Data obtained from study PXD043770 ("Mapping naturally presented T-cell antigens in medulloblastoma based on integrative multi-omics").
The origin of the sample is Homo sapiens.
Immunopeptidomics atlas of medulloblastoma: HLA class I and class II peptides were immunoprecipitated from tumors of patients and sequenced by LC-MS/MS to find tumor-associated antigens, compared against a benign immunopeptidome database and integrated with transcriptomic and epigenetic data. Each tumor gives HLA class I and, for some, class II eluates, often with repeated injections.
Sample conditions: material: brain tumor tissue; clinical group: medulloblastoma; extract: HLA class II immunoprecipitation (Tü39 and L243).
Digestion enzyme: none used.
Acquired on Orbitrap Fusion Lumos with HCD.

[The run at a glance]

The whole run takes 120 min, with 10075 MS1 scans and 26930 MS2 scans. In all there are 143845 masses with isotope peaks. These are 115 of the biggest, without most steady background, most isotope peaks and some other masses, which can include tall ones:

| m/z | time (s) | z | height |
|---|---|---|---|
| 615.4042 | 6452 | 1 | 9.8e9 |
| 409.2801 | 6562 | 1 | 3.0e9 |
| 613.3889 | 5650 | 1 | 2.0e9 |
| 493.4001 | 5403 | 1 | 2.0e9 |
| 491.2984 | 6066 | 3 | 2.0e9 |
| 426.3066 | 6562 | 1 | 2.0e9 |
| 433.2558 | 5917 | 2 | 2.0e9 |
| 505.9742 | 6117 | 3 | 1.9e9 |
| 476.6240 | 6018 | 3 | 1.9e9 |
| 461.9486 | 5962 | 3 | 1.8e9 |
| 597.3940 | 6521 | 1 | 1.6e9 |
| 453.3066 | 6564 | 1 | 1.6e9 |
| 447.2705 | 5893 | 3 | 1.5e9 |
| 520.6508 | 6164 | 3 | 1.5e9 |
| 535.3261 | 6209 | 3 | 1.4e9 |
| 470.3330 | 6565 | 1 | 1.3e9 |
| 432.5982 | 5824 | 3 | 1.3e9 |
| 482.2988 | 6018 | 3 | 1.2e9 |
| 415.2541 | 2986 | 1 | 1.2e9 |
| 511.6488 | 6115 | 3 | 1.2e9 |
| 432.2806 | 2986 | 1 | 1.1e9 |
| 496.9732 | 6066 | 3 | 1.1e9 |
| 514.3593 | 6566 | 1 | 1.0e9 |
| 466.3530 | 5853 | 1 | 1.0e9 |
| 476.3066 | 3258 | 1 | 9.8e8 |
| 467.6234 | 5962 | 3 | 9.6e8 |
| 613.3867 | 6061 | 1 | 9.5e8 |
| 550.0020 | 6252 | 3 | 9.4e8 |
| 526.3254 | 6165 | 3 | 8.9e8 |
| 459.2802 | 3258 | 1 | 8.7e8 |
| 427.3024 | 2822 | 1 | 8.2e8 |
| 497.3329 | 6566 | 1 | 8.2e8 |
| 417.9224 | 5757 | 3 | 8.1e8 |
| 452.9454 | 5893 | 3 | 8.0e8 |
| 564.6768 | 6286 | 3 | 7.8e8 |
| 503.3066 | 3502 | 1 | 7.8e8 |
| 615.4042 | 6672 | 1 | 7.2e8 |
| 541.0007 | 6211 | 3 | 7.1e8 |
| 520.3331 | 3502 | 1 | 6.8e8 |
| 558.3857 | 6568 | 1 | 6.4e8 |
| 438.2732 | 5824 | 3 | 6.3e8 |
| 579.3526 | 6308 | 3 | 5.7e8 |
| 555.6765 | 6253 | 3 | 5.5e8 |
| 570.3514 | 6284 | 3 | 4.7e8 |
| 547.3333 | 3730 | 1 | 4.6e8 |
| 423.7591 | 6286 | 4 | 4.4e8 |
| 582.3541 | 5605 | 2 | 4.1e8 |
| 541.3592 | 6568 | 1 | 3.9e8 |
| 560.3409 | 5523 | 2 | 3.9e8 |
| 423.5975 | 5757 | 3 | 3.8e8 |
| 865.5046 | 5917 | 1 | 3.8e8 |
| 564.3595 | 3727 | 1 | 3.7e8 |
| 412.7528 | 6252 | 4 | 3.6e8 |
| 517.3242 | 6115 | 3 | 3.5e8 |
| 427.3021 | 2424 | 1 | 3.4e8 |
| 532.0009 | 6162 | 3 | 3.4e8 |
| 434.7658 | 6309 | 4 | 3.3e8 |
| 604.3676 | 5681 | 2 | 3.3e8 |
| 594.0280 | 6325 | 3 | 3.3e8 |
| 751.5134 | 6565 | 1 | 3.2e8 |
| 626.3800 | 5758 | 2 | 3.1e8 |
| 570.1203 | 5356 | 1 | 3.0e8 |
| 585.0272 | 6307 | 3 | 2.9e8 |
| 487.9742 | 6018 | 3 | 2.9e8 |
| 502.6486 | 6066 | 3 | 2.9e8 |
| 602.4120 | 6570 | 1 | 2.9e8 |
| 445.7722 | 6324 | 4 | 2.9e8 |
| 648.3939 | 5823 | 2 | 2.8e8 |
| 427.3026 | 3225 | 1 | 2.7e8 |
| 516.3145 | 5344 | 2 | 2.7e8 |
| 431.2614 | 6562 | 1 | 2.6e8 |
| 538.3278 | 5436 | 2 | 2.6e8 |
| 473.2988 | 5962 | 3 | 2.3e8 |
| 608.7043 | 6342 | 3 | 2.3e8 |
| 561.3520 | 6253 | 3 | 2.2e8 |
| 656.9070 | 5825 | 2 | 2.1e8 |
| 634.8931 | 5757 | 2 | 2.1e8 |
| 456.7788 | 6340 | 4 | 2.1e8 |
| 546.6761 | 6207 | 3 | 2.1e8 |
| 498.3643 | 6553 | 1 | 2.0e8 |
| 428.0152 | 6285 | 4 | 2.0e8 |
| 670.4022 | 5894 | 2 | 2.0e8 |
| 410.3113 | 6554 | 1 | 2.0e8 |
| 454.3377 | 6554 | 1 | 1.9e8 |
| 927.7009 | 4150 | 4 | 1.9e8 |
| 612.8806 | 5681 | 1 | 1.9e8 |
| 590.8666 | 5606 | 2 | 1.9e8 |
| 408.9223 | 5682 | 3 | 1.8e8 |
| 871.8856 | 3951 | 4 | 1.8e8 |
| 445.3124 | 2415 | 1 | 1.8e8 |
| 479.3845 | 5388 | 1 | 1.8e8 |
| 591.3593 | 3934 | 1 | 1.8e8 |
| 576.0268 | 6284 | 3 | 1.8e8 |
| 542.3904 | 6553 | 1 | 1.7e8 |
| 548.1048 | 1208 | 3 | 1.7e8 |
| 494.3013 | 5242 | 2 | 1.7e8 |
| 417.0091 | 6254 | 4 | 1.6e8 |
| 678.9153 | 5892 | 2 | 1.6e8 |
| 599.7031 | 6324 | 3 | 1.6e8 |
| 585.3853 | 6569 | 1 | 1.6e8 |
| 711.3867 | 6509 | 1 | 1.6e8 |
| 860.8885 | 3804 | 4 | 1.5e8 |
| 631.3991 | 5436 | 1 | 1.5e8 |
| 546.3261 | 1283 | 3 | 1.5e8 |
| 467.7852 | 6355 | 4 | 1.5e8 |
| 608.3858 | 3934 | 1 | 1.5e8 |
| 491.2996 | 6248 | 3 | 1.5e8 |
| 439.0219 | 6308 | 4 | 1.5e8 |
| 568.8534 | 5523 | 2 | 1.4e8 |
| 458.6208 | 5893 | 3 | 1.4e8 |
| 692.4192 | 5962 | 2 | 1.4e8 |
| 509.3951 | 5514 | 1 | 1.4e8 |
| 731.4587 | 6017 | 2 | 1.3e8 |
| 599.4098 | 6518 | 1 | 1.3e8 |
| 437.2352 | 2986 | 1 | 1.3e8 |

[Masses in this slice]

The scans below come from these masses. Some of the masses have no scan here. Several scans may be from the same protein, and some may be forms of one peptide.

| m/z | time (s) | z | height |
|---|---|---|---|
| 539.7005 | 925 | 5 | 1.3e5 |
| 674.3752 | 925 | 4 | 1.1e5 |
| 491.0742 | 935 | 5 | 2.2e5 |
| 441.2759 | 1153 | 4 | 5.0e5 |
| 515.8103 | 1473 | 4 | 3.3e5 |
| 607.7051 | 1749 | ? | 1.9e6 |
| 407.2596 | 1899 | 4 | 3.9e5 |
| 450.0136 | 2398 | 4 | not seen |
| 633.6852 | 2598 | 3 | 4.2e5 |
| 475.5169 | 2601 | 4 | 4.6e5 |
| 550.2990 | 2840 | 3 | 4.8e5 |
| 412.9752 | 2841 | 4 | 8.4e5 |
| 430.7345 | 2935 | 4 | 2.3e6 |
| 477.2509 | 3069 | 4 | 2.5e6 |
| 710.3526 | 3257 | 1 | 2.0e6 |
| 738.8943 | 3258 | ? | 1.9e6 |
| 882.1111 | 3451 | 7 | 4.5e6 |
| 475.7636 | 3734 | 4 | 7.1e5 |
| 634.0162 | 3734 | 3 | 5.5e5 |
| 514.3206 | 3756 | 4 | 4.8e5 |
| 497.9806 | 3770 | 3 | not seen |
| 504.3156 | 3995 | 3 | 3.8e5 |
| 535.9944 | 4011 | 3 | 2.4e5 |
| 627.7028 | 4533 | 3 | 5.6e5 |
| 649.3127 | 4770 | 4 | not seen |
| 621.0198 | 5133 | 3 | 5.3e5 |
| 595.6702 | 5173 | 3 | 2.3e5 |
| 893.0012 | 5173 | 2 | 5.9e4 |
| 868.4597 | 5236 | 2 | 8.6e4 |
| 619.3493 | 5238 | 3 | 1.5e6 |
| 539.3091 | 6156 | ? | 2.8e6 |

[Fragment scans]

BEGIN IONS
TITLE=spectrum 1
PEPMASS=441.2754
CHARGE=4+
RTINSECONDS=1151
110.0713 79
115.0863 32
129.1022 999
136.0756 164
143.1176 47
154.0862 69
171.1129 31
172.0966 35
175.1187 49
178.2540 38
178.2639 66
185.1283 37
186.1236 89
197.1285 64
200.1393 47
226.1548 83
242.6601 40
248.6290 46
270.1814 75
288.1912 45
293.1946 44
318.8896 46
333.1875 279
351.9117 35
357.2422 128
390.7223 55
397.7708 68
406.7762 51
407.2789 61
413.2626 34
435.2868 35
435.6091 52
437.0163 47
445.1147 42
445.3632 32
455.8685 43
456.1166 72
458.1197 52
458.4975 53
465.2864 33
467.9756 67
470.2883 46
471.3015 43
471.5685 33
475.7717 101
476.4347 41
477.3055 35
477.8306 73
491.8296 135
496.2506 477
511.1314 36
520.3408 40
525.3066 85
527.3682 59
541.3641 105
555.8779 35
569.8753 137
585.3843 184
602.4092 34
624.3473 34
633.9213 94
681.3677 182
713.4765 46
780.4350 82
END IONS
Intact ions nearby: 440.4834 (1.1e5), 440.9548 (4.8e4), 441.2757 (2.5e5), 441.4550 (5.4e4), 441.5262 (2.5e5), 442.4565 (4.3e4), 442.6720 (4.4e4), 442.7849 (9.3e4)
Ion assignments: y(1) +R (175.1187), y(3) +GT (333.1875), y(4) +Y (496.2506), y(4)++ (248.6290), y(5) +K (624.3473), y(6) +G (681.3677), y(7) +V (780.4350), y(7)++ (390.7223), y(9)++ +GI (475.7717), y(10)++ +V (525.3066), b(2) +AK (200.1393), b(5) +RTK (585.3843), b(5)++ (293.1946), b(6) +K (713.4765), b(6)++ (357.2422), b(7)++ +V (406.7762), b(8)++ +G (435.2868), b(9)++ +I (491.8296), b(10)++ +V (541.3641), b(11)++ +G (569.8753), b(12)++ +K (633.9213), b(13)+++ +Y (477.3055), b(7)-H2O++ (397.7708), p-NH3++++ (437.0163), int. GI-CO (143.1176), int. GI (171.1129), int. GK (186.1236), int. VGI (270.1814), imm(Y) (136.0756)
Best match: AKRTKKVGIVGKYGTR
Confidence: 0.99
Other contenders: none
From: Large ribosomal subunit protein eL43 (RPL37A, P61513)

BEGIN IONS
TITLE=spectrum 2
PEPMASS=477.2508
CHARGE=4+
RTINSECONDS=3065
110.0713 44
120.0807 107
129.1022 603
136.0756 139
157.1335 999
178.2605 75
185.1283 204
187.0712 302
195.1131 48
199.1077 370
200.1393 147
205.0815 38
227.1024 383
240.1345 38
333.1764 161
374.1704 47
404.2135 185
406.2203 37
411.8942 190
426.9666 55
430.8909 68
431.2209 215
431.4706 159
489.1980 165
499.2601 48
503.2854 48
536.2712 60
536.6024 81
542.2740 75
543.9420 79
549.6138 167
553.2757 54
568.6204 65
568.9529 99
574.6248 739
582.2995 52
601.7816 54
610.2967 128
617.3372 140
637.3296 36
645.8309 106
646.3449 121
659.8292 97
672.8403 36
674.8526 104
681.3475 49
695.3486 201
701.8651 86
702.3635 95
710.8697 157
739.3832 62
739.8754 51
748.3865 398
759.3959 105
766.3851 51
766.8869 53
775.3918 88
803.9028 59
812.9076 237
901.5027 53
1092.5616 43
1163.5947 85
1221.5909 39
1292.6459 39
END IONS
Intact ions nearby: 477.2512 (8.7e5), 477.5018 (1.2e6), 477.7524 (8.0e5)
Ion assignments: y(2) +EG (205.0815), y(3) +K (333.1764), y(4) +A (404.2135), y(5) +V (503.2854), y(11)+++ (411.8942), y(12)++ +D (674.8526), y(13)++ +F (748.3865), y(13)+++ (499.2601), y(14)++ +E (812.9076), y(14)+++ (542.2740), y(15)+++ +P (574.6248), y(15)++++ (431.2209), b(2) +AL (185.1283), b(12)++ (702.3635), y(2)-H2O (187.0712), y(13)-H2O++ (739.3832), y(13)-NH3++ (739.8754), y(14)-H2O++ (803.9028), a(2) (157.1335), int. PE-CO (199.1077), int. AK (200.1393), int. PE (227.1024), int. PEF (374.1704), int. PEFD (489.1980), imm(F) (120.0807), y(15)++++ isotope (431.4706)
Best match: ALPEFDGKRFQNVAKEG
Confidence: 0.99
Other contenders: none
From: Endoplasmin (HSP90B1, P14625) (or a close relative)

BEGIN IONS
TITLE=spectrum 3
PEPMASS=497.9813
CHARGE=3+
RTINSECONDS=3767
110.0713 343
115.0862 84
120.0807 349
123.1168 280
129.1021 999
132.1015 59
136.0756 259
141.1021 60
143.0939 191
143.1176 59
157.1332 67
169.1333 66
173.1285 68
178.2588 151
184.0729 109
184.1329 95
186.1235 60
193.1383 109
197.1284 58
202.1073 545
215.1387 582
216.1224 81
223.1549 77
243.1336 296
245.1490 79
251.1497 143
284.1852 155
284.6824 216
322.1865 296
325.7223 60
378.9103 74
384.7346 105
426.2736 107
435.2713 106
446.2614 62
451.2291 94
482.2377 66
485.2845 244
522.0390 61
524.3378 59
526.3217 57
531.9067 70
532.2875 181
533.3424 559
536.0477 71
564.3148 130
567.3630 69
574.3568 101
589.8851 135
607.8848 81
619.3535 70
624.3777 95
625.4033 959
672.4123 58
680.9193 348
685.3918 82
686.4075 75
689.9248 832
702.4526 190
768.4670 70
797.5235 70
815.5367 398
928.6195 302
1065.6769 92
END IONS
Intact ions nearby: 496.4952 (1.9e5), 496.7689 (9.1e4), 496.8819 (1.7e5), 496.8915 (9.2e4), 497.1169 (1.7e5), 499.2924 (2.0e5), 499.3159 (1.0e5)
Ion assignments: y(1) +L (132.1015), y(5) (446.2614), y(6) +K (574.3568), y(7) +K (702.4526), y(8) +I (815.5367), y(9) +I (928.6195), y(10) +H (1065.6769), y(10)++ (533.3424), y(11)++ +I (589.8851), y(12)++ +A (625.4033), y(13)++ +E (689.9248), b(2) +LE (243.1336), b(5) +AIH (564.3148), b(13)++ (680.9193), y(8)-H2O (797.5235), y(10)-H2O++ (524.3378), b(13)-NH3++ (672.4123), a(2) (215.1387), int. IH-CO (223.1549), int. IH (251.1497), int. AIH (322.1865), int. AIHI (435.2713), int. EAIH (451.2291), imm(H) (110.0713)
Best match: LEAIHIIKKLGGSL
Confidence: 0.99
Other contenders: none
From: T-complex protein 1 subunit beta (CCT2, P78371)

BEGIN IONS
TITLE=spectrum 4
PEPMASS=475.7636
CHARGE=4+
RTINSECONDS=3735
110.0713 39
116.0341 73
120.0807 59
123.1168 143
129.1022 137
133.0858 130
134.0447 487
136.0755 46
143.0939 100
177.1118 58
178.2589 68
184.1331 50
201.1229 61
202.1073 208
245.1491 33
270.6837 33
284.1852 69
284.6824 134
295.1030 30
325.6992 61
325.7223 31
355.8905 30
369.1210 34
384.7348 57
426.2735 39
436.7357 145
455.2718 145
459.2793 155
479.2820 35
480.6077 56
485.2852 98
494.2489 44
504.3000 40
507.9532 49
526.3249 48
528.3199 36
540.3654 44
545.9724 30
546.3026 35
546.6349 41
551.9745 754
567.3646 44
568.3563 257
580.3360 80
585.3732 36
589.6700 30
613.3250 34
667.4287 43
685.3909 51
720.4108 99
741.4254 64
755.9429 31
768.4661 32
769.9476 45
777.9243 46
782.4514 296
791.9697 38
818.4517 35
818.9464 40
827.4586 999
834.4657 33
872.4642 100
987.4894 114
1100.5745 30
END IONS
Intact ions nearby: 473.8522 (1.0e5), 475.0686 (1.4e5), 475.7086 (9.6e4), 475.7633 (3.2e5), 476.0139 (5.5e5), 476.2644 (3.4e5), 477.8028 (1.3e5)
Ion assignments: y(1) +D (134.0447), b(4) (455.2718), b(5) +L (568.3563), b(5)++ (284.6824), b(6) +V (667.4287), b(7) +D (782.4514), b(12)++ (720.4108), b(12)+++ (480.6077), b(13)++ +V (769.9476), b(14)++ +D (827.4586), b(14)+++ (551.9745), b(15)+++ +I (589.6700), y(1)-H2O (116.0341), y(9)-H2O (1100.5745), b(2)-NH3++ (120.0807), b(6)-NH3++ (325.6992), b(14)-H2O++ (818.4517), b(14)-NH3++ (818.9464), a(5) (540.3654)
Best match: VRAQLVDMKRLEVDID
Confidence: 0.99
Other contenders: none
From: Fibrinogen alpha chain (FGA, P02671)

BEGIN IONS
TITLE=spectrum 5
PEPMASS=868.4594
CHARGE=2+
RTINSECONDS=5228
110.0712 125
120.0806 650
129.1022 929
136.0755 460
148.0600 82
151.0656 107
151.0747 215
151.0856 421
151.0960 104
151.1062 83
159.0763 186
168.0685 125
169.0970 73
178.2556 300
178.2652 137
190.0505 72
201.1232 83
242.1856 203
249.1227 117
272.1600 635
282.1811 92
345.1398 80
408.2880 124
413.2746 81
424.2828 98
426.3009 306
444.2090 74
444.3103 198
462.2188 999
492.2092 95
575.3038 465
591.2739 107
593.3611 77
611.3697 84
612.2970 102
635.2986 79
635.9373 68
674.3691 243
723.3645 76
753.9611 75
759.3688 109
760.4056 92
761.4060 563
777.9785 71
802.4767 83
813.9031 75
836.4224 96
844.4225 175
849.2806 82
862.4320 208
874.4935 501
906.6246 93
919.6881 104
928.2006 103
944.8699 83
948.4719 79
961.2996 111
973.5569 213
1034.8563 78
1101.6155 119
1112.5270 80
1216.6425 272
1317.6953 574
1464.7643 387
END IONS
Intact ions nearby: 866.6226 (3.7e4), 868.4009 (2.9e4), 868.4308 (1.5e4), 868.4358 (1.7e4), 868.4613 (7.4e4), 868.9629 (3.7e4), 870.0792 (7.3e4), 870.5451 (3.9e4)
Ion assignments: y(1) +E (148.0600), y(4) +KGE (462.2188), y(5) +L (575.3038), y(6) +V (674.3691), y(7) +S (761.4060), y(8) +L (874.4935), y(9) +V (973.5569), y(10) +Q (1101.6155), y(11) +D (1216.6425), y(12) +T (1317.6953), y(13) +F (1464.7643), b(2) +TG (159.0763), b(3) +I (272.1600), b(6) +FTD (635.2986), b(8) +QV (862.4320), y(4)-H2O (444.2090), b(8)-H2O (844.4225), int. LS (201.1232), int. LK (242.1856), int. FT (249.1227), int. TDQ (345.1398), int. LSVL (413.2746), int. FTDQ (492.2092), imm(F) (120.0806)
Best match: TGIFTDQVLSVLKGEE
Confidence: 0.99
Other contenders: none
From: Apolipoprotein C-II (APOC2, P02655)

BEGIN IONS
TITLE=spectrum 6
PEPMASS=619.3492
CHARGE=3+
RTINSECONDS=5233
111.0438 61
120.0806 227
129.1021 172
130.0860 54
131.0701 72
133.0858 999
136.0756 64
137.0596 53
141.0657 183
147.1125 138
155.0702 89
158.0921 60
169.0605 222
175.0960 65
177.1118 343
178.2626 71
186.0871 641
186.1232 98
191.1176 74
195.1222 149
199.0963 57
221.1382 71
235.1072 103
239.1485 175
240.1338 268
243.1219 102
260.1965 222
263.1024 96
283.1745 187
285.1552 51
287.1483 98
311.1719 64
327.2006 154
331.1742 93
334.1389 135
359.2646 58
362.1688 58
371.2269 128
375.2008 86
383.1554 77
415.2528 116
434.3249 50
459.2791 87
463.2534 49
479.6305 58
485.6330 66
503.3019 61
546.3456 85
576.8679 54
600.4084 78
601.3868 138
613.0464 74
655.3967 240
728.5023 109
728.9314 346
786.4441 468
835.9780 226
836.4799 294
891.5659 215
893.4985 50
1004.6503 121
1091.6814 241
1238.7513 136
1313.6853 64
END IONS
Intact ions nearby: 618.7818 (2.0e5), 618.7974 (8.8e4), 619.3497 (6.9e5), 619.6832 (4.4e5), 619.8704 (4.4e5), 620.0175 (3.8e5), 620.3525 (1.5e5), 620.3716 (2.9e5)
Ion assignments: y(1) +K (147.1125), y(2) +L (260.1965), y(3) +V (359.2646), y(5) +QL (600.4084), y(6) +K (728.5023), y(7) +Y (891.5659), y(8) +L (1004.6503), y(9) +S (1091.6814), y(9)++ (546.3456), y(10) +F (1238.7513), y(11)++ +A (655.3967), y(12)++ +F (728.9314), y(13)++ +D (786.4441), y(14)++ +V (835.9780), b(2) +AN (186.0871), b(3) +V (285.1552), y(1)-H2O (129.1021), y(1)-NH3 (130.0860), b(2)-NH3 (169.0605), b(4)-NH3 (383.1554), a(2) (158.0921), int. FS (235.1072), int. DF (263.1024), int. DFA (334.1389), int. VDF (362.1688), imm(F) (120.0806), imm(Y) (136.0756), y(14)++ isotope (836.4799)
Best match: ANVDFAFSLYKQLVLK
Confidence: 0.99
Other contenders: none
From: Alpha-1-antichymotrypsin (SERPINA3, P01011)

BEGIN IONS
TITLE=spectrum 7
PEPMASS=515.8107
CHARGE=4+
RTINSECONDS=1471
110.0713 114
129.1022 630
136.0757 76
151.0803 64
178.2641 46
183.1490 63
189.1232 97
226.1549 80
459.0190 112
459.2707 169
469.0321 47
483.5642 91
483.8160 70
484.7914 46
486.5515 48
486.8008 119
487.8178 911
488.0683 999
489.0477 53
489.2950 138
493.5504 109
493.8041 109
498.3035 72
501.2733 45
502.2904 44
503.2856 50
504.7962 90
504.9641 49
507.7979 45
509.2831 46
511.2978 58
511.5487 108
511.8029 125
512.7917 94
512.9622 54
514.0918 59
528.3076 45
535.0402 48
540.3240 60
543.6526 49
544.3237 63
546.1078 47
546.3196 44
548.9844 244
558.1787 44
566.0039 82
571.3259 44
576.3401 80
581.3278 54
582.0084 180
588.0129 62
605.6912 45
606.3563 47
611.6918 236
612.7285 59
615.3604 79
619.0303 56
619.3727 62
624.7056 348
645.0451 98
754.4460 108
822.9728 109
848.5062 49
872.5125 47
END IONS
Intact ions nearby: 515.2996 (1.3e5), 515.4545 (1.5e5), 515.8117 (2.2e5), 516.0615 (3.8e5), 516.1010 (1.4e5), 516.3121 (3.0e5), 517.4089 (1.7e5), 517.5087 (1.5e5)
Ion assignments: y(2) +VA (189.1232), y(17)++ (848.5062), y(17)+++ (566.0039), y(18)+++ +H (611.6918), y(18)++++ (459.0190), b(5) (509.2831), b(17)++ (872.5125), b(17)+++ (582.0084), b(18)+++ +K (624.7056), b(11)-H2O++ (544.3237), p-NH3++++ (511.5487), imm(H) (110.0713), y(18)++++ isotope (459.2707), p-NH3++++ isotope (511.8029)
Best match: KVHGSLARAGKVRGQTPKVA
Confidence: 0.90
Other contenders: none
From: Ubiquitin-like FUBI-ribosomal protein eS30 fusion protein (FAU, P62861)

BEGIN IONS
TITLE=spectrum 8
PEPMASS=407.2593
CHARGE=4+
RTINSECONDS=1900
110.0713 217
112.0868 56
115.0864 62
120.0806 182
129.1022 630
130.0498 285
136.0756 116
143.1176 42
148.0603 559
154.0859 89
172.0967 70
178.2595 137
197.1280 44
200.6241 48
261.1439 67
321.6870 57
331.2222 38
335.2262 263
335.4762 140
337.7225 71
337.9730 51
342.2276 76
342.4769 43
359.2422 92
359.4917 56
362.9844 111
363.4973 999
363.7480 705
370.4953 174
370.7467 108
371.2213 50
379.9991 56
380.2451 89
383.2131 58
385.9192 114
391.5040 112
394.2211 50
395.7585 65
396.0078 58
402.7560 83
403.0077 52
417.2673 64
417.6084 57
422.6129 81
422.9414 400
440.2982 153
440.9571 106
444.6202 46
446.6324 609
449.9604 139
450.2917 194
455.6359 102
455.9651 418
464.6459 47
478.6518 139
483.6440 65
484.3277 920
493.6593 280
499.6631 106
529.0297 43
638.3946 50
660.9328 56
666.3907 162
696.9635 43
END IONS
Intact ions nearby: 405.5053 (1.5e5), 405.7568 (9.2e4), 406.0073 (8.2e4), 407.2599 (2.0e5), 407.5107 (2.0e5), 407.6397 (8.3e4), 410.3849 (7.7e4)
Ion assignments: y(1) +E (148.0603), y(2) +I (261.1439), b(3)++ +RSR (200.6241), b(5)++ +IE (321.6870), b(6)++ +V (371.2213), b(9)+++ +LKR (380.2451), b(10)+++ +K (422.9414), b(11)+++ +V (455.9651), b(12)+++ +I (493.6593), y(1)-H2O (130.0498), b(3)-NH3 (383.2131), p-H2O++++ (402.7560), imm(R-NH3) (112.0868), p-H2O++++ isotope (403.0077)
Best match: RSRIEVLKRKVIE
Confidence: 0.99
Other contenders: none
From: Fibrinogen alpha chain (FGA, P02671)

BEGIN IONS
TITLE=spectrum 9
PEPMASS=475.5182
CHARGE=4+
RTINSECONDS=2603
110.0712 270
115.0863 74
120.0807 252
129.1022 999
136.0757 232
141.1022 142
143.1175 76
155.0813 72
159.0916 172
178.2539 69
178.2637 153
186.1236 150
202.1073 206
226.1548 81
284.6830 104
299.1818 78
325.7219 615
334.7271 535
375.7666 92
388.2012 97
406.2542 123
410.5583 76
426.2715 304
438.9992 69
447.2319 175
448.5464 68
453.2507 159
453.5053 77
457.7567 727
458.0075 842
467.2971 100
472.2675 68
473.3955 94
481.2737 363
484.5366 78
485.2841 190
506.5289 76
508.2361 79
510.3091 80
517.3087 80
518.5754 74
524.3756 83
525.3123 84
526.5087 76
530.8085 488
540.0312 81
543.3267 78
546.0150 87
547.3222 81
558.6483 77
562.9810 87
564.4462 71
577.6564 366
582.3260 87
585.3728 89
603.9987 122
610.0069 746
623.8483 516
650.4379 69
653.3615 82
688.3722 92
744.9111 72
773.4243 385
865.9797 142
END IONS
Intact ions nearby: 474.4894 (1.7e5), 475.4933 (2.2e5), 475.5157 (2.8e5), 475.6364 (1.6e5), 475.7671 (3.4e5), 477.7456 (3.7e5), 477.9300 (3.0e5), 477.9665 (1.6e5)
Ion assignments: y(9)++ (481.2737), y(10)++ +V (530.8085), y(11)++ +W (623.8483), y(12)++ +E (688.3722), y(13)++ +L (744.9111), y(14)++ +G (773.4243), y(15)+++ +K (558.6483), y(16)++ +G (865.9797), y(16)+++ (577.6564), y(17)+++ +P (610.0069), y(17)++++ (457.7567), b(7) (653.3615), y(9)-H2O++ (472.2675), a(2) (141.1022), int. PGKGLE (582.3260), imm(W) (159.0916), y(17)++++ isotope (458.0075)
Best match: APGKGLEWVGRIKSKTDG
Confidence: 0.99
Other contenders: none
From: Immunoglobulin heavy variable 3-15 (IGHV3-15, A0A0B4J1V0)

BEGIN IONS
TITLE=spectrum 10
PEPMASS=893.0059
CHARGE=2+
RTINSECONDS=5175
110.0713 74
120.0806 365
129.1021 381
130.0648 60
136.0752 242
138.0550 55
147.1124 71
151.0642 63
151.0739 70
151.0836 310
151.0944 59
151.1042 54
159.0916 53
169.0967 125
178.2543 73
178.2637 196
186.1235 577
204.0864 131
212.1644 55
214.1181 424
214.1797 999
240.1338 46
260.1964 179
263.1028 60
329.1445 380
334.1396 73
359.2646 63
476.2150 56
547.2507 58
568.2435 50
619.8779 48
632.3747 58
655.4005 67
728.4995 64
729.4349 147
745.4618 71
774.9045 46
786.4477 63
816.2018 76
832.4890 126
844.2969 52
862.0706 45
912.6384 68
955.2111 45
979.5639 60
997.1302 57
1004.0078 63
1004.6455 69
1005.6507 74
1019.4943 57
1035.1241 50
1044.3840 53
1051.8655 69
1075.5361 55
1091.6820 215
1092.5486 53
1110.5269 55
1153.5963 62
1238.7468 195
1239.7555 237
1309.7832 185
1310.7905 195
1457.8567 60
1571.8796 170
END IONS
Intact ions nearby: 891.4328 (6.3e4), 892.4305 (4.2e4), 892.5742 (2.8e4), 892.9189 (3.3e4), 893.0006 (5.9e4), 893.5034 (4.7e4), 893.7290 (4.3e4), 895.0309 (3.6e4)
Against scan 6, this peptide measures about 71.03 Da lighter. The peaks in common include that scan's y(2), y(3), y(6), y(8), y(9), y(10), y(11)++ and y(13)++.
Ion assignments: y(1) +K (147.1124), y(2) +L (260.1964), y(3) +V (359.2646), y(6) +KQL (728.4995), y(8) +LY (1004.6455), y(9) +S (1091.6820), y(10) +F (1238.7468), y(10)++ (619.8779), y(11) +A (1309.7832), y(11)++ (655.4005), y(13) +DF (1571.8796), y(13)++ (786.4477), b(2) +NV (214.1181), b(3) +D (329.1445), b(4) +F (476.2150), b(5) +A (547.2507), y(1)-H2O (129.1021), a(2) (186.1235), int. DF (263.1028), int. DFA (334.1396), imm(F) (120.0806), imm(Y) (136.0752), y(8) isotope (1005.6507), y(10) isotope (1239.7555), y(11) isotope (1310.7905)
Best match: NVDFAFSLYKQLVLK
Confidence: 0.99
Other contenders: none
From: Alpha-1-antichymotrypsin (SERPINA3, P01011)

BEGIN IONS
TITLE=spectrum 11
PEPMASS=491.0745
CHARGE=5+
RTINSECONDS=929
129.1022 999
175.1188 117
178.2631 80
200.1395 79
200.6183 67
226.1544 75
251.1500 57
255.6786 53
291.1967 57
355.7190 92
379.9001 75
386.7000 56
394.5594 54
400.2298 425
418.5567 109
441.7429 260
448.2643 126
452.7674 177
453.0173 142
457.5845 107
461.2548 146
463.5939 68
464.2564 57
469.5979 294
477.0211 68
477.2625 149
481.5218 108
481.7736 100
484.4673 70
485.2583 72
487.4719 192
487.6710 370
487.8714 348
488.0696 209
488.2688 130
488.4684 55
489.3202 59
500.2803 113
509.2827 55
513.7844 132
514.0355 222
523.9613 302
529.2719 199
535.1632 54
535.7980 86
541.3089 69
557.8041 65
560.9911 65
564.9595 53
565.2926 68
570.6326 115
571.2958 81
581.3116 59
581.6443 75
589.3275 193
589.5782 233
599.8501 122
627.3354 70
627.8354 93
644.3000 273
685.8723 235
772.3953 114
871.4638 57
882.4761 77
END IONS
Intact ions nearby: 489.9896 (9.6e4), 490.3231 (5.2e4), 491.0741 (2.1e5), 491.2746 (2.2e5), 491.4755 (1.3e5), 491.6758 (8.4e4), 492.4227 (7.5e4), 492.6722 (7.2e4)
Ion assignments: y(1) +R (175.1188), y(3) +PQ (400.2298), y(3)++ (200.6183), y(4) +E (529.2719), y(5) +D (644.3000), y(6) +K (772.3953), y(6)++ (386.7000), y(7) +V (871.4638), y(8)++ +K (500.2803), y(9)++ +A (535.7980), y(10)++ +K (599.8501), y(12)++ +GD (685.8723), y(12)+++ (457.5845), y(14)+++ +AK (523.9613), y(16)+++ +GD (581.3116), b(2) +PK (226.1544), b(4)++ +RK (255.6786), b(5)++ +A (291.1967), b(6)++ +E (355.7190), b(8) +GD (882.4761), b(8)++ (441.7429), b(9)++ +A (477.2625), b(10)++ +K (541.3089), b(12)++ +GD (627.3354), b(12)+++ (418.5567), b(13)+++ +K (461.2548), p-H2O^5 (487.4719), p-NH3^5 (487.6710), int. KA (200.1395), p-NH3^5 isotope (487.8714), p-NH3^5 2nd isotope (488.0696), p-NH3^5 3rd isotope (488.2688), y(16)+++ isotope (581.6443), b(12)++ isotope (627.8354)
Best match: PKRKAEGDAKGDKAKVKDEPQR
Confidence: 0.99
Other contenders: none
From: Non-histone chromosomal protein HMG-17 (HMGN2, P05204)

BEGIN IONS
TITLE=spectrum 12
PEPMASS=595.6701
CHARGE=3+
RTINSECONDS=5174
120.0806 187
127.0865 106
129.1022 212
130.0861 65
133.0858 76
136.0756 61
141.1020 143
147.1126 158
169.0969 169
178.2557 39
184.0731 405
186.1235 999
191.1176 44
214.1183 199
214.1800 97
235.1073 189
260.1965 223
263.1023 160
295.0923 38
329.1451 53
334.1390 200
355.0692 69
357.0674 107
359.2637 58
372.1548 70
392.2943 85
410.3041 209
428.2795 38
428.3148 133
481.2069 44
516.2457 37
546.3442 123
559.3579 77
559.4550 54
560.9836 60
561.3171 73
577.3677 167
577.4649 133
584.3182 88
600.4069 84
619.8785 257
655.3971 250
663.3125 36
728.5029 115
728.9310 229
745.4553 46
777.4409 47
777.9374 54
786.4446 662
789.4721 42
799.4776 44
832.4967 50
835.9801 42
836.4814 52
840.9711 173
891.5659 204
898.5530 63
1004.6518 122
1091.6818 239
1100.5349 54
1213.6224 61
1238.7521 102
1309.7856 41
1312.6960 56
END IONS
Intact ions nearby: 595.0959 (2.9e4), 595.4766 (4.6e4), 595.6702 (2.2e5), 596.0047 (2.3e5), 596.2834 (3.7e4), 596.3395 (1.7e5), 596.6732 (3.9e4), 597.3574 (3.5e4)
Same neutral mass as scan 10, in a different charge state and at about the same time. The peaks in common include that scan's y(6), y(8), y(9), y(10), y(10)++, y(11), y(11)++ and y(13)++.
Ion assignments: y(1) +K (147.1126), y(2) +L (260.1965), y(3) +V (359.2637), y(5) +QL (600.4069), y(6) +K (728.5029), y(7) +Y (891.5659), y(8) +L (1004.6518), y(9) +S (1091.6818), y(9)++ (546.3442), y(10) +F (1238.7521), y(10)++ (619.8785), y(11) +A (1309.7856), y(11)++ (655.3971), y(12)++ +F (728.9310), y(13)++ +D (786.4446), y(14)++ +V (835.9801), b(2) +NV (214.1183), b(3) +D (329.1451), y(1)-H2O (129.1022), y(1)-NH3 (130.0861), y(13)-H2O++ (777.4409), y(13)-NH3++ (777.9374), a(2) (186.1235), int. FS (235.1073), int. DF (263.1023), int. DFA (334.1390), int. DFAF (481.2069), imm(F) (120.0806), imm(Y) (136.0756), y(14)++ isotope (836.4814)
Best match: NVDFAFSLYKQLVLK
Confidence: 0.99
Other contenders: none
From: Alpha-1-antichymotrypsin (SERPINA3, P01011)

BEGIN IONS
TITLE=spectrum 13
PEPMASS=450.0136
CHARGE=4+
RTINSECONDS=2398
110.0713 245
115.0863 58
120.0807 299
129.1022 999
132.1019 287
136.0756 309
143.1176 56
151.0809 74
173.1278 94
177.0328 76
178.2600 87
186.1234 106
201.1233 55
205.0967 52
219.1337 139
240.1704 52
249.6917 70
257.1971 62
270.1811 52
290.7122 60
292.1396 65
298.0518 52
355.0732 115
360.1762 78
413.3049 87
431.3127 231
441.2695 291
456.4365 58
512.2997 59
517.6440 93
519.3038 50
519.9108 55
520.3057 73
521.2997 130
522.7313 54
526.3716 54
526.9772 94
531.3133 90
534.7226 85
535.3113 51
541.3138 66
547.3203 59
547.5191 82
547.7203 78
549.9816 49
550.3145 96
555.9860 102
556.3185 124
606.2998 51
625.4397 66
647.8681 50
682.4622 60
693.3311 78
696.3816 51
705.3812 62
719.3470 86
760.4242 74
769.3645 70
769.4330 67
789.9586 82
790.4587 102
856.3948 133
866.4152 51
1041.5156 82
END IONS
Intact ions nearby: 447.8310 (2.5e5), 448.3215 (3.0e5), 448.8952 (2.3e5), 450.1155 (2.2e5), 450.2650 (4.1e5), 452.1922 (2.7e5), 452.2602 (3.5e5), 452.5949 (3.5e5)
Ion assignments: y(1) +L (132.1019), y(2) +S (219.1337), b(2) +KK (257.1971), b(2)++ (129.1022), b(5) +VGI (526.3716), b(6) +V (625.4397), b(7) +G (682.4622), b(15)++ (789.9586), b(15)+++ (526.9772), b(16)+++ +S (555.9860), y(2)-H2O (201.1233), b(2)-NH3 (240.1704), int. VGI (270.1811), imm(Y) (136.0756), b(16)+++ isotope (556.3185), b(15)++ isotope (790.4587)
Best match: KKVGIVGKYGTRYGASL
Confidence: 0.90
Other contenders: none
From: Large ribosomal subunit protein eL43 (RPL37A, P61513)

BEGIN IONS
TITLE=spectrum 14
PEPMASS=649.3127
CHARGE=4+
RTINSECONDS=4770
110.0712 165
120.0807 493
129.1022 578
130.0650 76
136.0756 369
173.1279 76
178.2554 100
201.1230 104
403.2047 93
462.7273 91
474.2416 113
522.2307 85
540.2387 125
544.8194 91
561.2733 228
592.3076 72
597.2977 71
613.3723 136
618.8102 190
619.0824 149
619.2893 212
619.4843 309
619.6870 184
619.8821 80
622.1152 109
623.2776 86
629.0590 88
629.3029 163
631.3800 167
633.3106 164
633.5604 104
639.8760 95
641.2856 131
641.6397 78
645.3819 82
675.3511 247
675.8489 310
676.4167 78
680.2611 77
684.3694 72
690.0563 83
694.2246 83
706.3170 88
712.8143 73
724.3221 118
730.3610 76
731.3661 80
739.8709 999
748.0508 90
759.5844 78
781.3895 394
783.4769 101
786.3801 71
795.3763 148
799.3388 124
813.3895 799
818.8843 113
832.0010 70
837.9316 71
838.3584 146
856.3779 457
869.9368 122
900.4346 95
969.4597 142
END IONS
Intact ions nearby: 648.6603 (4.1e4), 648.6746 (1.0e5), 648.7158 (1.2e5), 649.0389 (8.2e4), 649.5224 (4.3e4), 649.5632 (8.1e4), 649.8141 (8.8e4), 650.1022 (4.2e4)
Ion assignments: y(3) +NNR (403.2047), y(4) +A (474.2416), y(5) +S (561.2733), y(7) +FS (795.3763), y(11)++ (618.8102), y(12)++ +I (675.3511), y(13)++ +E (739.8709), y(14)++ +M[Oxidation] (813.3895), y(15)++ +I (869.9368), b(5) (540.2387), b(6) +T (641.2856), b(8) +TN (856.3779), b(9) +I (969.4597), b(11)++ +M[Oxidation]E (623.2776), b(16)++ (900.4346), y(13)-NH3++ (731.3661), y(14)-CH4SO++ (781.3895), y(15)-CH4SO++ (837.9316), b(5)-H2O (522.2307), b(7)-H2O (724.3221), b(8)-H2O (838.3584), p-CH4SO++++ (633.3106), int. SL-CO (173.1279), int. SL (201.1230), imm(H) (110.0712), imm(F) (120.0807), p-CH4SO++++ isotope (633.5604), y(12)++ isotope (675.8489)
Best match: DSHSLTTNIM[Oxidation]EILRGDFSSANNR
Confidence: 0.99
Other contenders: none
From: Fibrinogen alpha chain (FGA, P02671)

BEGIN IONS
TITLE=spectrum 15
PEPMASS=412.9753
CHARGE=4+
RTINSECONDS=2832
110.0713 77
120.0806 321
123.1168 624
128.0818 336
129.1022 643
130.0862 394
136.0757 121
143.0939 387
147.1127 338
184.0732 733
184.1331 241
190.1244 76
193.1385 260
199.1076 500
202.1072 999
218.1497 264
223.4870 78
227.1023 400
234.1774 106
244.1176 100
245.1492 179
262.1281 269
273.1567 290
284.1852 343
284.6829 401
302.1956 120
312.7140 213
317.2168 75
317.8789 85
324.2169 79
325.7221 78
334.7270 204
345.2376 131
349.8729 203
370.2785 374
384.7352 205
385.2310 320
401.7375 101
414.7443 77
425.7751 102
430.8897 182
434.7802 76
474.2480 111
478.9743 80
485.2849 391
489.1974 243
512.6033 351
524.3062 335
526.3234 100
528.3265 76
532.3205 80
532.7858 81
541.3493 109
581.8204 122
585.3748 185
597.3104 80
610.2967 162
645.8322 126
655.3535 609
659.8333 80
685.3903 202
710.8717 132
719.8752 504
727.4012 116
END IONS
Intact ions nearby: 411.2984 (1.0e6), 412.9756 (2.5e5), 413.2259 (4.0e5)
Ion assignments: y(1) +K (147.1127), y(2) +A (218.1497), y(3) +V (317.2168), y(9)++ (524.3062), y(9)+++ (349.8729), y(10)++ +D (581.8204), y(11)++ +F (655.3535), y(12)++ +E (719.8752), y(13)+++ +P (512.6033), y(1)-H2O (129.1022), y(1)-NH3 (130.0862), y(12)-H2O++ (710.8717), int. PEFD (489.1974), imm(F) (120.0806)
Best match: LPEFDGKRFQNVAK
Confidence: 0.99
Other contenders: none
From: Endoplasmin (HSP90B1, P14625) (or a close relative)

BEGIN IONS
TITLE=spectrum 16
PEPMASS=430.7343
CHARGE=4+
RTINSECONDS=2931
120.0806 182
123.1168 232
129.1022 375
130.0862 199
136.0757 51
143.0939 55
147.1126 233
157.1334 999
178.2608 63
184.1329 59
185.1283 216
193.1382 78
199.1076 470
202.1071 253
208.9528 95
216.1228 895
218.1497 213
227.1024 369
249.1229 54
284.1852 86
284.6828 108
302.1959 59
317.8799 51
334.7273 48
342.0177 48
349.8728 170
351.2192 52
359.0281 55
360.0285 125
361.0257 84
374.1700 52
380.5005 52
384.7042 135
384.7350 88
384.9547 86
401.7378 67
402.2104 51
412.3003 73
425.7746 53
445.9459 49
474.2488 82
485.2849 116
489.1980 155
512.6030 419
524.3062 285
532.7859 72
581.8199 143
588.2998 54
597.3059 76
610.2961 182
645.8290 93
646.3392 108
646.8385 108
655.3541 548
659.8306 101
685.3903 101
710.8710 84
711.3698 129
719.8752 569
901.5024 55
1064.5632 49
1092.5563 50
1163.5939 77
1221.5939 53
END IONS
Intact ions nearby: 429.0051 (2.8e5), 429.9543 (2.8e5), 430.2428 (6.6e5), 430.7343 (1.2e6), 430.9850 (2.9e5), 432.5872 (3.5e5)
Against scan 15, the neutral mass is about 71.04 Da heavier. Shared peaks include scan 15's y(1), y(2), y(9)++, y(9)+++, y(10)++, y(11)++, y(12)++ and y(13)+++.
Ion assignments: y(1) +K (147.1126), y(2) +A (218.1497), y(9)++ (524.3062), y(9)+++ (349.8728), y(10)++ +D (581.8199), y(11)++ +F (655.3541), y(12)++ +E (719.8752), y(13)+++ +P (512.6030), y(13)++++ (384.7042), b(2) +AL (185.1283), y(1)-H2O (129.1022), y(1)-NH3 (130.0862), y(11)-NH3++ (646.8385), y(12)-H2O++ (710.8710), a(2) (157.1334), int. PE-CO (199.1076), int. PE (227.1024), int. PEF (374.1700), int. PEFD (489.1980), imm(F) (120.0806), y(13)++++ isotope (384.9547), y(12)-H2O++ isotope (711.3698)
Best match: ALPEFDGKRFQNVAK
Confidence: 0.99
Other contenders: none
From: Endoplasmin (HSP90B1, P14625) (or a close relative)

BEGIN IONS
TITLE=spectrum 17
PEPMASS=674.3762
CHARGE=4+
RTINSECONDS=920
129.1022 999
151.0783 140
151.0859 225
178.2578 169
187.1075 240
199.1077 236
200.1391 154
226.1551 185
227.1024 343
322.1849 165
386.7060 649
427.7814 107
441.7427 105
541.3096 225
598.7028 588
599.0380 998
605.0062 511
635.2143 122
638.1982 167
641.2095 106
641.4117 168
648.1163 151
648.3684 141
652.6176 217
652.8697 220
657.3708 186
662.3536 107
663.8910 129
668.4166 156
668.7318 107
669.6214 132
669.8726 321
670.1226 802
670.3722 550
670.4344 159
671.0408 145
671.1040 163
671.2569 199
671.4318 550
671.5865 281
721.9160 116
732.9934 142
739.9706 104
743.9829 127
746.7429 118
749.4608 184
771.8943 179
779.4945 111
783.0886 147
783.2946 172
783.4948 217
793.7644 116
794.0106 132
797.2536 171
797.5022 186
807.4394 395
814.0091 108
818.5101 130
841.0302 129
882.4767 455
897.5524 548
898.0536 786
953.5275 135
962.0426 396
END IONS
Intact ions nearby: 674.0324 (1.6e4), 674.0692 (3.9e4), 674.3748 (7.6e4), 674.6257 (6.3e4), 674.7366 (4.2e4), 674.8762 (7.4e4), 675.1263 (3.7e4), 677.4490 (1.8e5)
Compared with scan 11, the neutral mass is about 243.14 Da heavier. Recurring here: scan 11's b(2), b(8), b(8)++ and b(10)++. Moved by the same mass, divided by the ion's charge: that scan's y(3)++ to 322.1849 (y(5)++ here), y(9)++ to 657.3708 (y(11)++ here), y(12)++ to 807.4394 (y(14)++ here), y(14)+++ to 605.0062 (y(16)+++ here), y(16)+++ to 662.3536 (y(18)+++ here).
Ion assignments: y(5)++ (322.1849), y(6)++ +E (386.7060), y(11)++ (657.3708), y(14)++ +GDK (807.4394), y(16)+++ +AK (605.0062), y(18)+++ +GD (662.3536), b(2) +PK (226.1551), b(8) (882.4767), b(8)++ (441.7427), b(10)++ +AK (541.3096), b(18)++ (962.0426), y(11)-H2O++ (648.3684), p-H2O++++ (669.8726), p-NH3++++ (670.1226), p-NH3++++ isotope (670.3722)
Best match: PKRKAEGDAKGDKAKVKDEPQRRS
Confidence: 0.90
Other contenders: none
From: Non-histone chromosomal protein HMG-17 (HMGN2, P05204)

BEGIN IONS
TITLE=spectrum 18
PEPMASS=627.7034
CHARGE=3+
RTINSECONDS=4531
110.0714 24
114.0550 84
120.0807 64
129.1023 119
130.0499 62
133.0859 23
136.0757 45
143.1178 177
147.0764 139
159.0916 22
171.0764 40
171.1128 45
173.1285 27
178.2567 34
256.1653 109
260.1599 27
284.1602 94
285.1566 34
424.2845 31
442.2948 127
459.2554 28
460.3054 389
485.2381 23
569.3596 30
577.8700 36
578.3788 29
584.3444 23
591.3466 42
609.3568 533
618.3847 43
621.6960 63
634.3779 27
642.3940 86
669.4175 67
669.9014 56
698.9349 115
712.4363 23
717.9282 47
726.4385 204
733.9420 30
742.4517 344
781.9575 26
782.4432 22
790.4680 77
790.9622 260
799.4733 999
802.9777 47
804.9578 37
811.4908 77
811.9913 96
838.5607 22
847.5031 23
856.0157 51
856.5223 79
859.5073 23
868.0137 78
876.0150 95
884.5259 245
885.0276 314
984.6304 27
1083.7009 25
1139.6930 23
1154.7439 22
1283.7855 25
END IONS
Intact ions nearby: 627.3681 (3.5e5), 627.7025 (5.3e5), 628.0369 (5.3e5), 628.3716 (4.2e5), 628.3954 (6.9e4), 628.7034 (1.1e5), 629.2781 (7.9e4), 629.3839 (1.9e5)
Ion assignments: y(1) +Q (147.0764), y(2) +L (260.1599), y(4) +QA (459.2554), y(8) (984.6304), y(9) +V (1083.7009), y(10) +A (1154.7439), y(10)++ (577.8700), y(11) +E (1283.7855), y(11)++ (642.3940), y(12)++ +L (698.9349), y(13)++ +S (742.4517), y(14)++ +N (799.4733), y(15)++ +L (856.0157), y(16)++ +G (884.5259), b(1) +[Acetyl]-A (114.0550), b(2) +G (171.0764), b(3) +L (284.1602), b(5) +NS (485.2381), b(16)++ (868.0137), y(1)-NH3 (130.0499), y(10)-NH3++ (569.3596), y(13)-NH3++ (733.9420), y(14)-H2O++ (790.4680), y(14)-NH3++ (790.9622), y(15)-NH3++ (847.5031), y(16)-NH3++ (876.0150), b(16)-NH3++ (859.5073), a(3) (256.1653), p-H2O+++ (621.6960), int. GL-CO (143.1178), int. GL (171.1128), int. GLN (285.1566), y(15)++ isotope (856.5223), y(16)++ isotope (885.0276)
Best match: [Acetyl]-AGLNSLEAVKRKIQALQ
Confidence: 0.99
Other contenders: none
From: Tropomyosin alpha-4 chain (TPM4, P67936)

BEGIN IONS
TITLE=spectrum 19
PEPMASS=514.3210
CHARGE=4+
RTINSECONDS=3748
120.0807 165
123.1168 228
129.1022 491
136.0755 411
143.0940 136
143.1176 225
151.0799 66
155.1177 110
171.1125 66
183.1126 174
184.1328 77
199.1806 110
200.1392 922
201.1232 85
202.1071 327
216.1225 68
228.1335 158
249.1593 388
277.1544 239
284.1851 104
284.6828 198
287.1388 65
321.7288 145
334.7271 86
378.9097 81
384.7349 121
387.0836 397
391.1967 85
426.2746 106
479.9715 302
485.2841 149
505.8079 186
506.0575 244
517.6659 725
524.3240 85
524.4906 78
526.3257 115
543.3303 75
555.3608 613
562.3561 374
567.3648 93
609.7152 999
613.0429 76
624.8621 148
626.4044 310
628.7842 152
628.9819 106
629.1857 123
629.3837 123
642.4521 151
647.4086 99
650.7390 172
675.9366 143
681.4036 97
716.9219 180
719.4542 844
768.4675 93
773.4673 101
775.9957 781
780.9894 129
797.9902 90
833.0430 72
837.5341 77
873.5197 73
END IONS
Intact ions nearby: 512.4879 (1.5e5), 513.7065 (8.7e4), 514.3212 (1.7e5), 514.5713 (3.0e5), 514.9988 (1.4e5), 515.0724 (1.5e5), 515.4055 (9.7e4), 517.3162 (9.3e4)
Ion assignments: y(10)++ (562.3561), y(11)++ +K (626.4044), y(12)++ +V (675.9366), y(13)++ +S (719.4542), y(13)+++ (479.9715), y(14)++ +I (775.9957), y(14)+++ (517.6659), y(15)+++ +I (555.3608), y(16)+++ +Y (609.7152), y(17)+++ +L (647.4086), b(2) +NL (228.1335), b(3) +Y (391.1967), a(2) (200.1392), int. GI-CO (143.1176), int. GI (171.1125), int. IS-H2O (183.1126), int. IS (201.1232), int. LY-CO (249.1593), int. LY (277.1544), imm(Y) (136.0755)
Best match: NLYIISVKGIKGRLNRLP
Confidence: 0.90
Other contenders: none
From: Large ribosomal subunit protein uL14 (RPL23, P62829)

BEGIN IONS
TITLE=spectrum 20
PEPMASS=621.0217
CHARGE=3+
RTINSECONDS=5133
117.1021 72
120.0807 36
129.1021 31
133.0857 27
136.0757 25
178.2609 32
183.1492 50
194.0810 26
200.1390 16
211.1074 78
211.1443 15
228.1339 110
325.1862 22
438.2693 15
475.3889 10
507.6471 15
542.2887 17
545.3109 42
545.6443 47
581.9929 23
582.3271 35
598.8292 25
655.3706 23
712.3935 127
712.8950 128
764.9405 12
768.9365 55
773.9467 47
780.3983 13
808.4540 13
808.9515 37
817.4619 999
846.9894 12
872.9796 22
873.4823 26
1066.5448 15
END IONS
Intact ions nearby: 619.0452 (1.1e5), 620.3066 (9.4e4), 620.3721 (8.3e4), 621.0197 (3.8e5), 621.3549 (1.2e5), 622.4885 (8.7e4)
Ion assignments: y(6) (780.3983), y(8)++ +FR (542.2887), y(9)++ +I (598.8292), y(10)++ +L (655.3706), y(11)++ +N (712.3935), y(12)++ +I (768.9365), y(13)++ +P (817.4619), y(13)+++ (545.3109), b(2) +VQ (228.1339), b(3) +P (325.1862), b(4) +I (438.2693), y(8)-NH3 (1066.5448), y(13)-H2O++ (808.4540), y(13)-NH3++ (808.9515), y(14)-NH3++ (872.9796), b(2)-NH3 (211.1074), a(2) (200.1390), int. PI-CO (183.1492), int. PI (211.1443), imm(F) (120.0807), imm(Y) (136.0757), y(13)+++ isotope (545.6443), y(11)++ isotope (712.8950), y(14)-NH3++ isotope (873.4823)
Best match: VQPINLIFRYLQNRS
Confidence: 0.99
Other contenders: none
From: Small nuclear ribonucleoprotein E (SNRPE, P62304)

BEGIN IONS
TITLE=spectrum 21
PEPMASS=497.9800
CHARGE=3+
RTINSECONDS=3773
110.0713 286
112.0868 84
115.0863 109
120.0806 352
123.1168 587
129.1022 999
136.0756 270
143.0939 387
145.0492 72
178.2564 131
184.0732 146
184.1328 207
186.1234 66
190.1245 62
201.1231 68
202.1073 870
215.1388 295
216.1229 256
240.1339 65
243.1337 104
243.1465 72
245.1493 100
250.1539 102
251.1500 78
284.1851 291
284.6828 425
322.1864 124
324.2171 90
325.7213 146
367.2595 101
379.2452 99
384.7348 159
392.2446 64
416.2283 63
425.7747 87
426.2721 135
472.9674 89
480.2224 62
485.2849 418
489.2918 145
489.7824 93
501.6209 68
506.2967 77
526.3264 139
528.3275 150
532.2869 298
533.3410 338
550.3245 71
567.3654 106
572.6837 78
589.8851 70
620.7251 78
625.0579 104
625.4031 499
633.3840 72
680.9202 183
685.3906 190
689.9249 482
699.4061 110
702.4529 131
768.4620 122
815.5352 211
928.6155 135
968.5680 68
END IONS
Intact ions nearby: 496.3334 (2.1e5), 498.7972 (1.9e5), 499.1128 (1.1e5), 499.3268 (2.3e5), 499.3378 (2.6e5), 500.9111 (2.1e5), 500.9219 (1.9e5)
The same precursor as scan 3 and at about the same time. The peaks in common include that scan's b(13)++, y(7), y(8), y(9), y(10)++, y(11)++, y(12)++ and y(13)++.
Ion assignments: y(7) (702.4529), y(8) +I (815.5352), y(9) +I (928.6155), y(10)++ +H (533.3410), y(11)++ +I (589.8851), y(12)++ +A (625.4031), y(13)++ +E (689.9249), b(2) +LE (243.1337), b(13)++ (680.9202), y(2)-H2O (201.1231), a(2) (215.1388), int. AIH (322.1864), imm(H) (110.0713)
Best match: LEAIHIIKKLGGSL
Confidence: 0.99
Other contenders: none
From: T-complex protein 1 subunit beta (CCT2, P78371)

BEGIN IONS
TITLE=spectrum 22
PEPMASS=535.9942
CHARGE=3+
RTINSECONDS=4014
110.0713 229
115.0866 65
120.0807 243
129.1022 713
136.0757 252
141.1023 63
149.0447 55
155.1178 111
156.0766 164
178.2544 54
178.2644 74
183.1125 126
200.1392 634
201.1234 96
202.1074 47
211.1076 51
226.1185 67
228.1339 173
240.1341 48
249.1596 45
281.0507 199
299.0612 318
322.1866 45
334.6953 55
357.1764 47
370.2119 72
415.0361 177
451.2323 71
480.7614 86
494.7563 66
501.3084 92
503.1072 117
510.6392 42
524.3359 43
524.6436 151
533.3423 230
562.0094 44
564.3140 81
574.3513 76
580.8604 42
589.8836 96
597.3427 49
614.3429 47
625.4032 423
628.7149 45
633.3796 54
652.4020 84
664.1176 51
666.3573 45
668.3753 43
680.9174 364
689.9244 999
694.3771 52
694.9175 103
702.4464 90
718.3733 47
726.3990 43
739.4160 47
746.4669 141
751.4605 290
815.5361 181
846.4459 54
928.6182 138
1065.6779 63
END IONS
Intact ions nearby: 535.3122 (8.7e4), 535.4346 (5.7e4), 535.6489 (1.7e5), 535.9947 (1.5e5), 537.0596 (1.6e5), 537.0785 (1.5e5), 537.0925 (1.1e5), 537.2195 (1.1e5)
Compared with scan 3, this peptide measures about 114.04 Da heavier. Recurring here: scan 3's y(7), y(8), y(9), y(10), y(10)++, y(11)++, y(12)++ and y(13)++. Shifted by that mass: that scan's b(2) to 357.1764 (b(3) here).
Ion assignments: y(6) (574.3513), y(7) +K (702.4464), y(8) +I (815.5361), y(9) +I (928.6182), y(10) +H (1065.6779), y(10)++ (533.3423), y(11)++ +I (589.8836), y(12)++ +A (625.4032), y(13)++ +E (689.9244), y(14)++ +L (746.4669), b(2) +NL (228.1339), b(3) +E (357.1764), b(10)++ (580.8604), y(2)-H2O (201.1234), y(10)-H2O++ (524.3359), y(13)-H2O++ (680.9174), b(2)-NH3 (211.1076), a(2) (200.1392), int. AIH (322.1866), int. EAIH (451.2323), imm(H) (110.0713)
Best match: NLEAIHIIKKLGGSL
Confidence: 0.99
Other contenders: none
From: T-complex protein 1 subunit beta (CCT2, P78371)

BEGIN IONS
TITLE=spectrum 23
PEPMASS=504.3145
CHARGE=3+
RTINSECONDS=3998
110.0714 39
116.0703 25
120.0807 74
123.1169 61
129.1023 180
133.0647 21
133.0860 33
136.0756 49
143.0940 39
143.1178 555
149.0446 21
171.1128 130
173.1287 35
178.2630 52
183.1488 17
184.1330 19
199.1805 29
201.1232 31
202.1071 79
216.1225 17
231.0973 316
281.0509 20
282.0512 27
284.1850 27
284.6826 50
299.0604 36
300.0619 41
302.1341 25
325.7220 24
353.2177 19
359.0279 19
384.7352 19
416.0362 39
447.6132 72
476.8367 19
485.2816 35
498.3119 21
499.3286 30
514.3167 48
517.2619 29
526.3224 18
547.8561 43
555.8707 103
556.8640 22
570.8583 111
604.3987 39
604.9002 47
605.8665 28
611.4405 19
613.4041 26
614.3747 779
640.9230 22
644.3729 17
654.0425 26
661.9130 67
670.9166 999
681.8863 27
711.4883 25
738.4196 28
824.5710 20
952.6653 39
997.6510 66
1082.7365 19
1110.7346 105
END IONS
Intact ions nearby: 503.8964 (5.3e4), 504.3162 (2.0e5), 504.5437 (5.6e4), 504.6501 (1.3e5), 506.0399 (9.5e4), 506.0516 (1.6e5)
Ion assignments: y(2) +PD (231.0973), y(3) +A (302.1341), y(5) +KS (517.2619), y(9)++ (514.3167), y(10)++ +I (570.8583), y(11)++ +S (614.3747), y(12)++ +L (670.9166), y(12)+++ (447.6132), b(2) +GL (171.1128), b(12)++ (640.9230), y(11)-NH3++ (605.8665), y(12)-H2O++ (661.9130), b(4)-H2O (353.2177), a(2) (143.1178), p-H2O+++ (498.3119), int. LS-CO (173.1287), int. LS (201.1232)
Best match: GLLSILRKLKSAPD
Confidence: 0.99
Other contenders: none
From: ADP-ribosylation factor-like protein 3 (ARL3, P36405)

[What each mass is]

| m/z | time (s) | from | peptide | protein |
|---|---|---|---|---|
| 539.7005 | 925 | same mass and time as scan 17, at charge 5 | PKRKAEGDAKGDKAKVKDEPQRRS | HMGN2 |
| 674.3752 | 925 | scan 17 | PKRKAEGDAKGDKAKVKDEPQRRS | HMGN2 |
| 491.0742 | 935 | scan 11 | PKRKAEGDAKGDKAKVKDEPQR | HMGN2 |
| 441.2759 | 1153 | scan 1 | AKRTKKVGIVGKYGTR | RPL37A |
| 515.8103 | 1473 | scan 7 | KVHGSLARAGKVRGQTPKVA | FAU |
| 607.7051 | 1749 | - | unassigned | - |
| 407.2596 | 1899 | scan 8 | RSRIEVLKRKVIE | FGA |
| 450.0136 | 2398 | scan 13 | KKVGIVGKYGTRYGASL | RPL37A |
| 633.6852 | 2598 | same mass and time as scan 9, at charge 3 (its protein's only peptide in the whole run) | APGKGLEWVGRIKSKTDG | IGHV3-15 (rests on one peptide) |
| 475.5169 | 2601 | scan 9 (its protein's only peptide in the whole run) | APGKGLEWVGRIKSKTDG | IGHV3-15 (rests on one peptide) |
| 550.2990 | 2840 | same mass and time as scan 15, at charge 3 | LPEFDGKRFQNVAK | HSP90B1 (or a close relative) |
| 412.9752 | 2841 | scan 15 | LPEFDGKRFQNVAK | HSP90B1 (or a close relative) |
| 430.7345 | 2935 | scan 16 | ALPEFDGKRFQNVAK | HSP90B1 (or a close relative) |
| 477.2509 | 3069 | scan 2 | ALPEFDGKRFQNVAKEG | HSP90B1 (or a close relative) |
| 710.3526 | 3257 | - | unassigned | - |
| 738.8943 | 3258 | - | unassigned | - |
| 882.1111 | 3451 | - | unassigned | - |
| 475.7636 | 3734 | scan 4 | VRAQLVDMKRLEVDID | FGA |
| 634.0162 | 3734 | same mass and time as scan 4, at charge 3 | VRAQLVDMKRLEVDID | FGA |
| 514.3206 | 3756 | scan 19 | NLYIISVKGIKGRLNRLP | RPL23 |
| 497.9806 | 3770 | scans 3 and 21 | LEAIHIIKKLGGSL | CCT2 |
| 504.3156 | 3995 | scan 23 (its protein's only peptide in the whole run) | GLLSILRKLKSAPD | ARL3 (rests on one peptide) |
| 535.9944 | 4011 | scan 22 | NLEAIHIIKKLGGSL | CCT2 |
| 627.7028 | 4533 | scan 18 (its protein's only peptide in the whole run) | [Acetyl]-AGLNSLEAVKRKIQALQ | TPM4 (rests on one peptide) |
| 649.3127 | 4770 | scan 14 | DSHSLTTNIM[Oxidation]EILRGDFSSANNR | FGA |
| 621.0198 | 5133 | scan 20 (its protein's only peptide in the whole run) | VQPINLIFRYLQNRS | SNRPE (rests on one peptide) |
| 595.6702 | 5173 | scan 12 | NVDFAFSLYKQLVLK | SERPINA3 |
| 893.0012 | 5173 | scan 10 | NVDFAFSLYKQLVLK | SERPINA3 |
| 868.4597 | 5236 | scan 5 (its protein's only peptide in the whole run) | TGIFTDQVLSVLKGEE | APOC2 (rests on one peptide) |
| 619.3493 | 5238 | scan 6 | ANVDFAFSLYKQLVLK | SERPINA3 |
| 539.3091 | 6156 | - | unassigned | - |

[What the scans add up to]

- Scans 1 and 13: 2 peptides of Large ribosomal subunit protein eL43 (RPL37A, P61513). These scans cover residues 2-22 of its 92 residues.
- Scans 2, 15 and 16: 3 peptides of Endoplasmin (HSP90B1, P14625). These scans cover residues 579-595 of its 803 residues. Each could also come from a close relative.
- Scans 3, 21 and 22: 2 peptides of T-complex protein 1 subunit beta (CCT2, P78371). These scans cover residues 195-209 of its 535 residues.
- Scans 4, 8 and 14: 3 peptides of Fibrinogen alpha chain (FGA, P02671). These scans cover residues 101-123, 135-147 and 159-174 of its 866 residues.
- Scans 6, 10 and 12: 2 peptides of Alpha-1-antichymotrypsin (SERPINA3, P01011). These scans cover residues 52-67 of its 423 residues.
- Scans 11 and 17: 2 peptides of Non-histone chromosomal protein HMG-17 (HMGN2, P05204). These scans cover residues 2-25 of its 90 residues.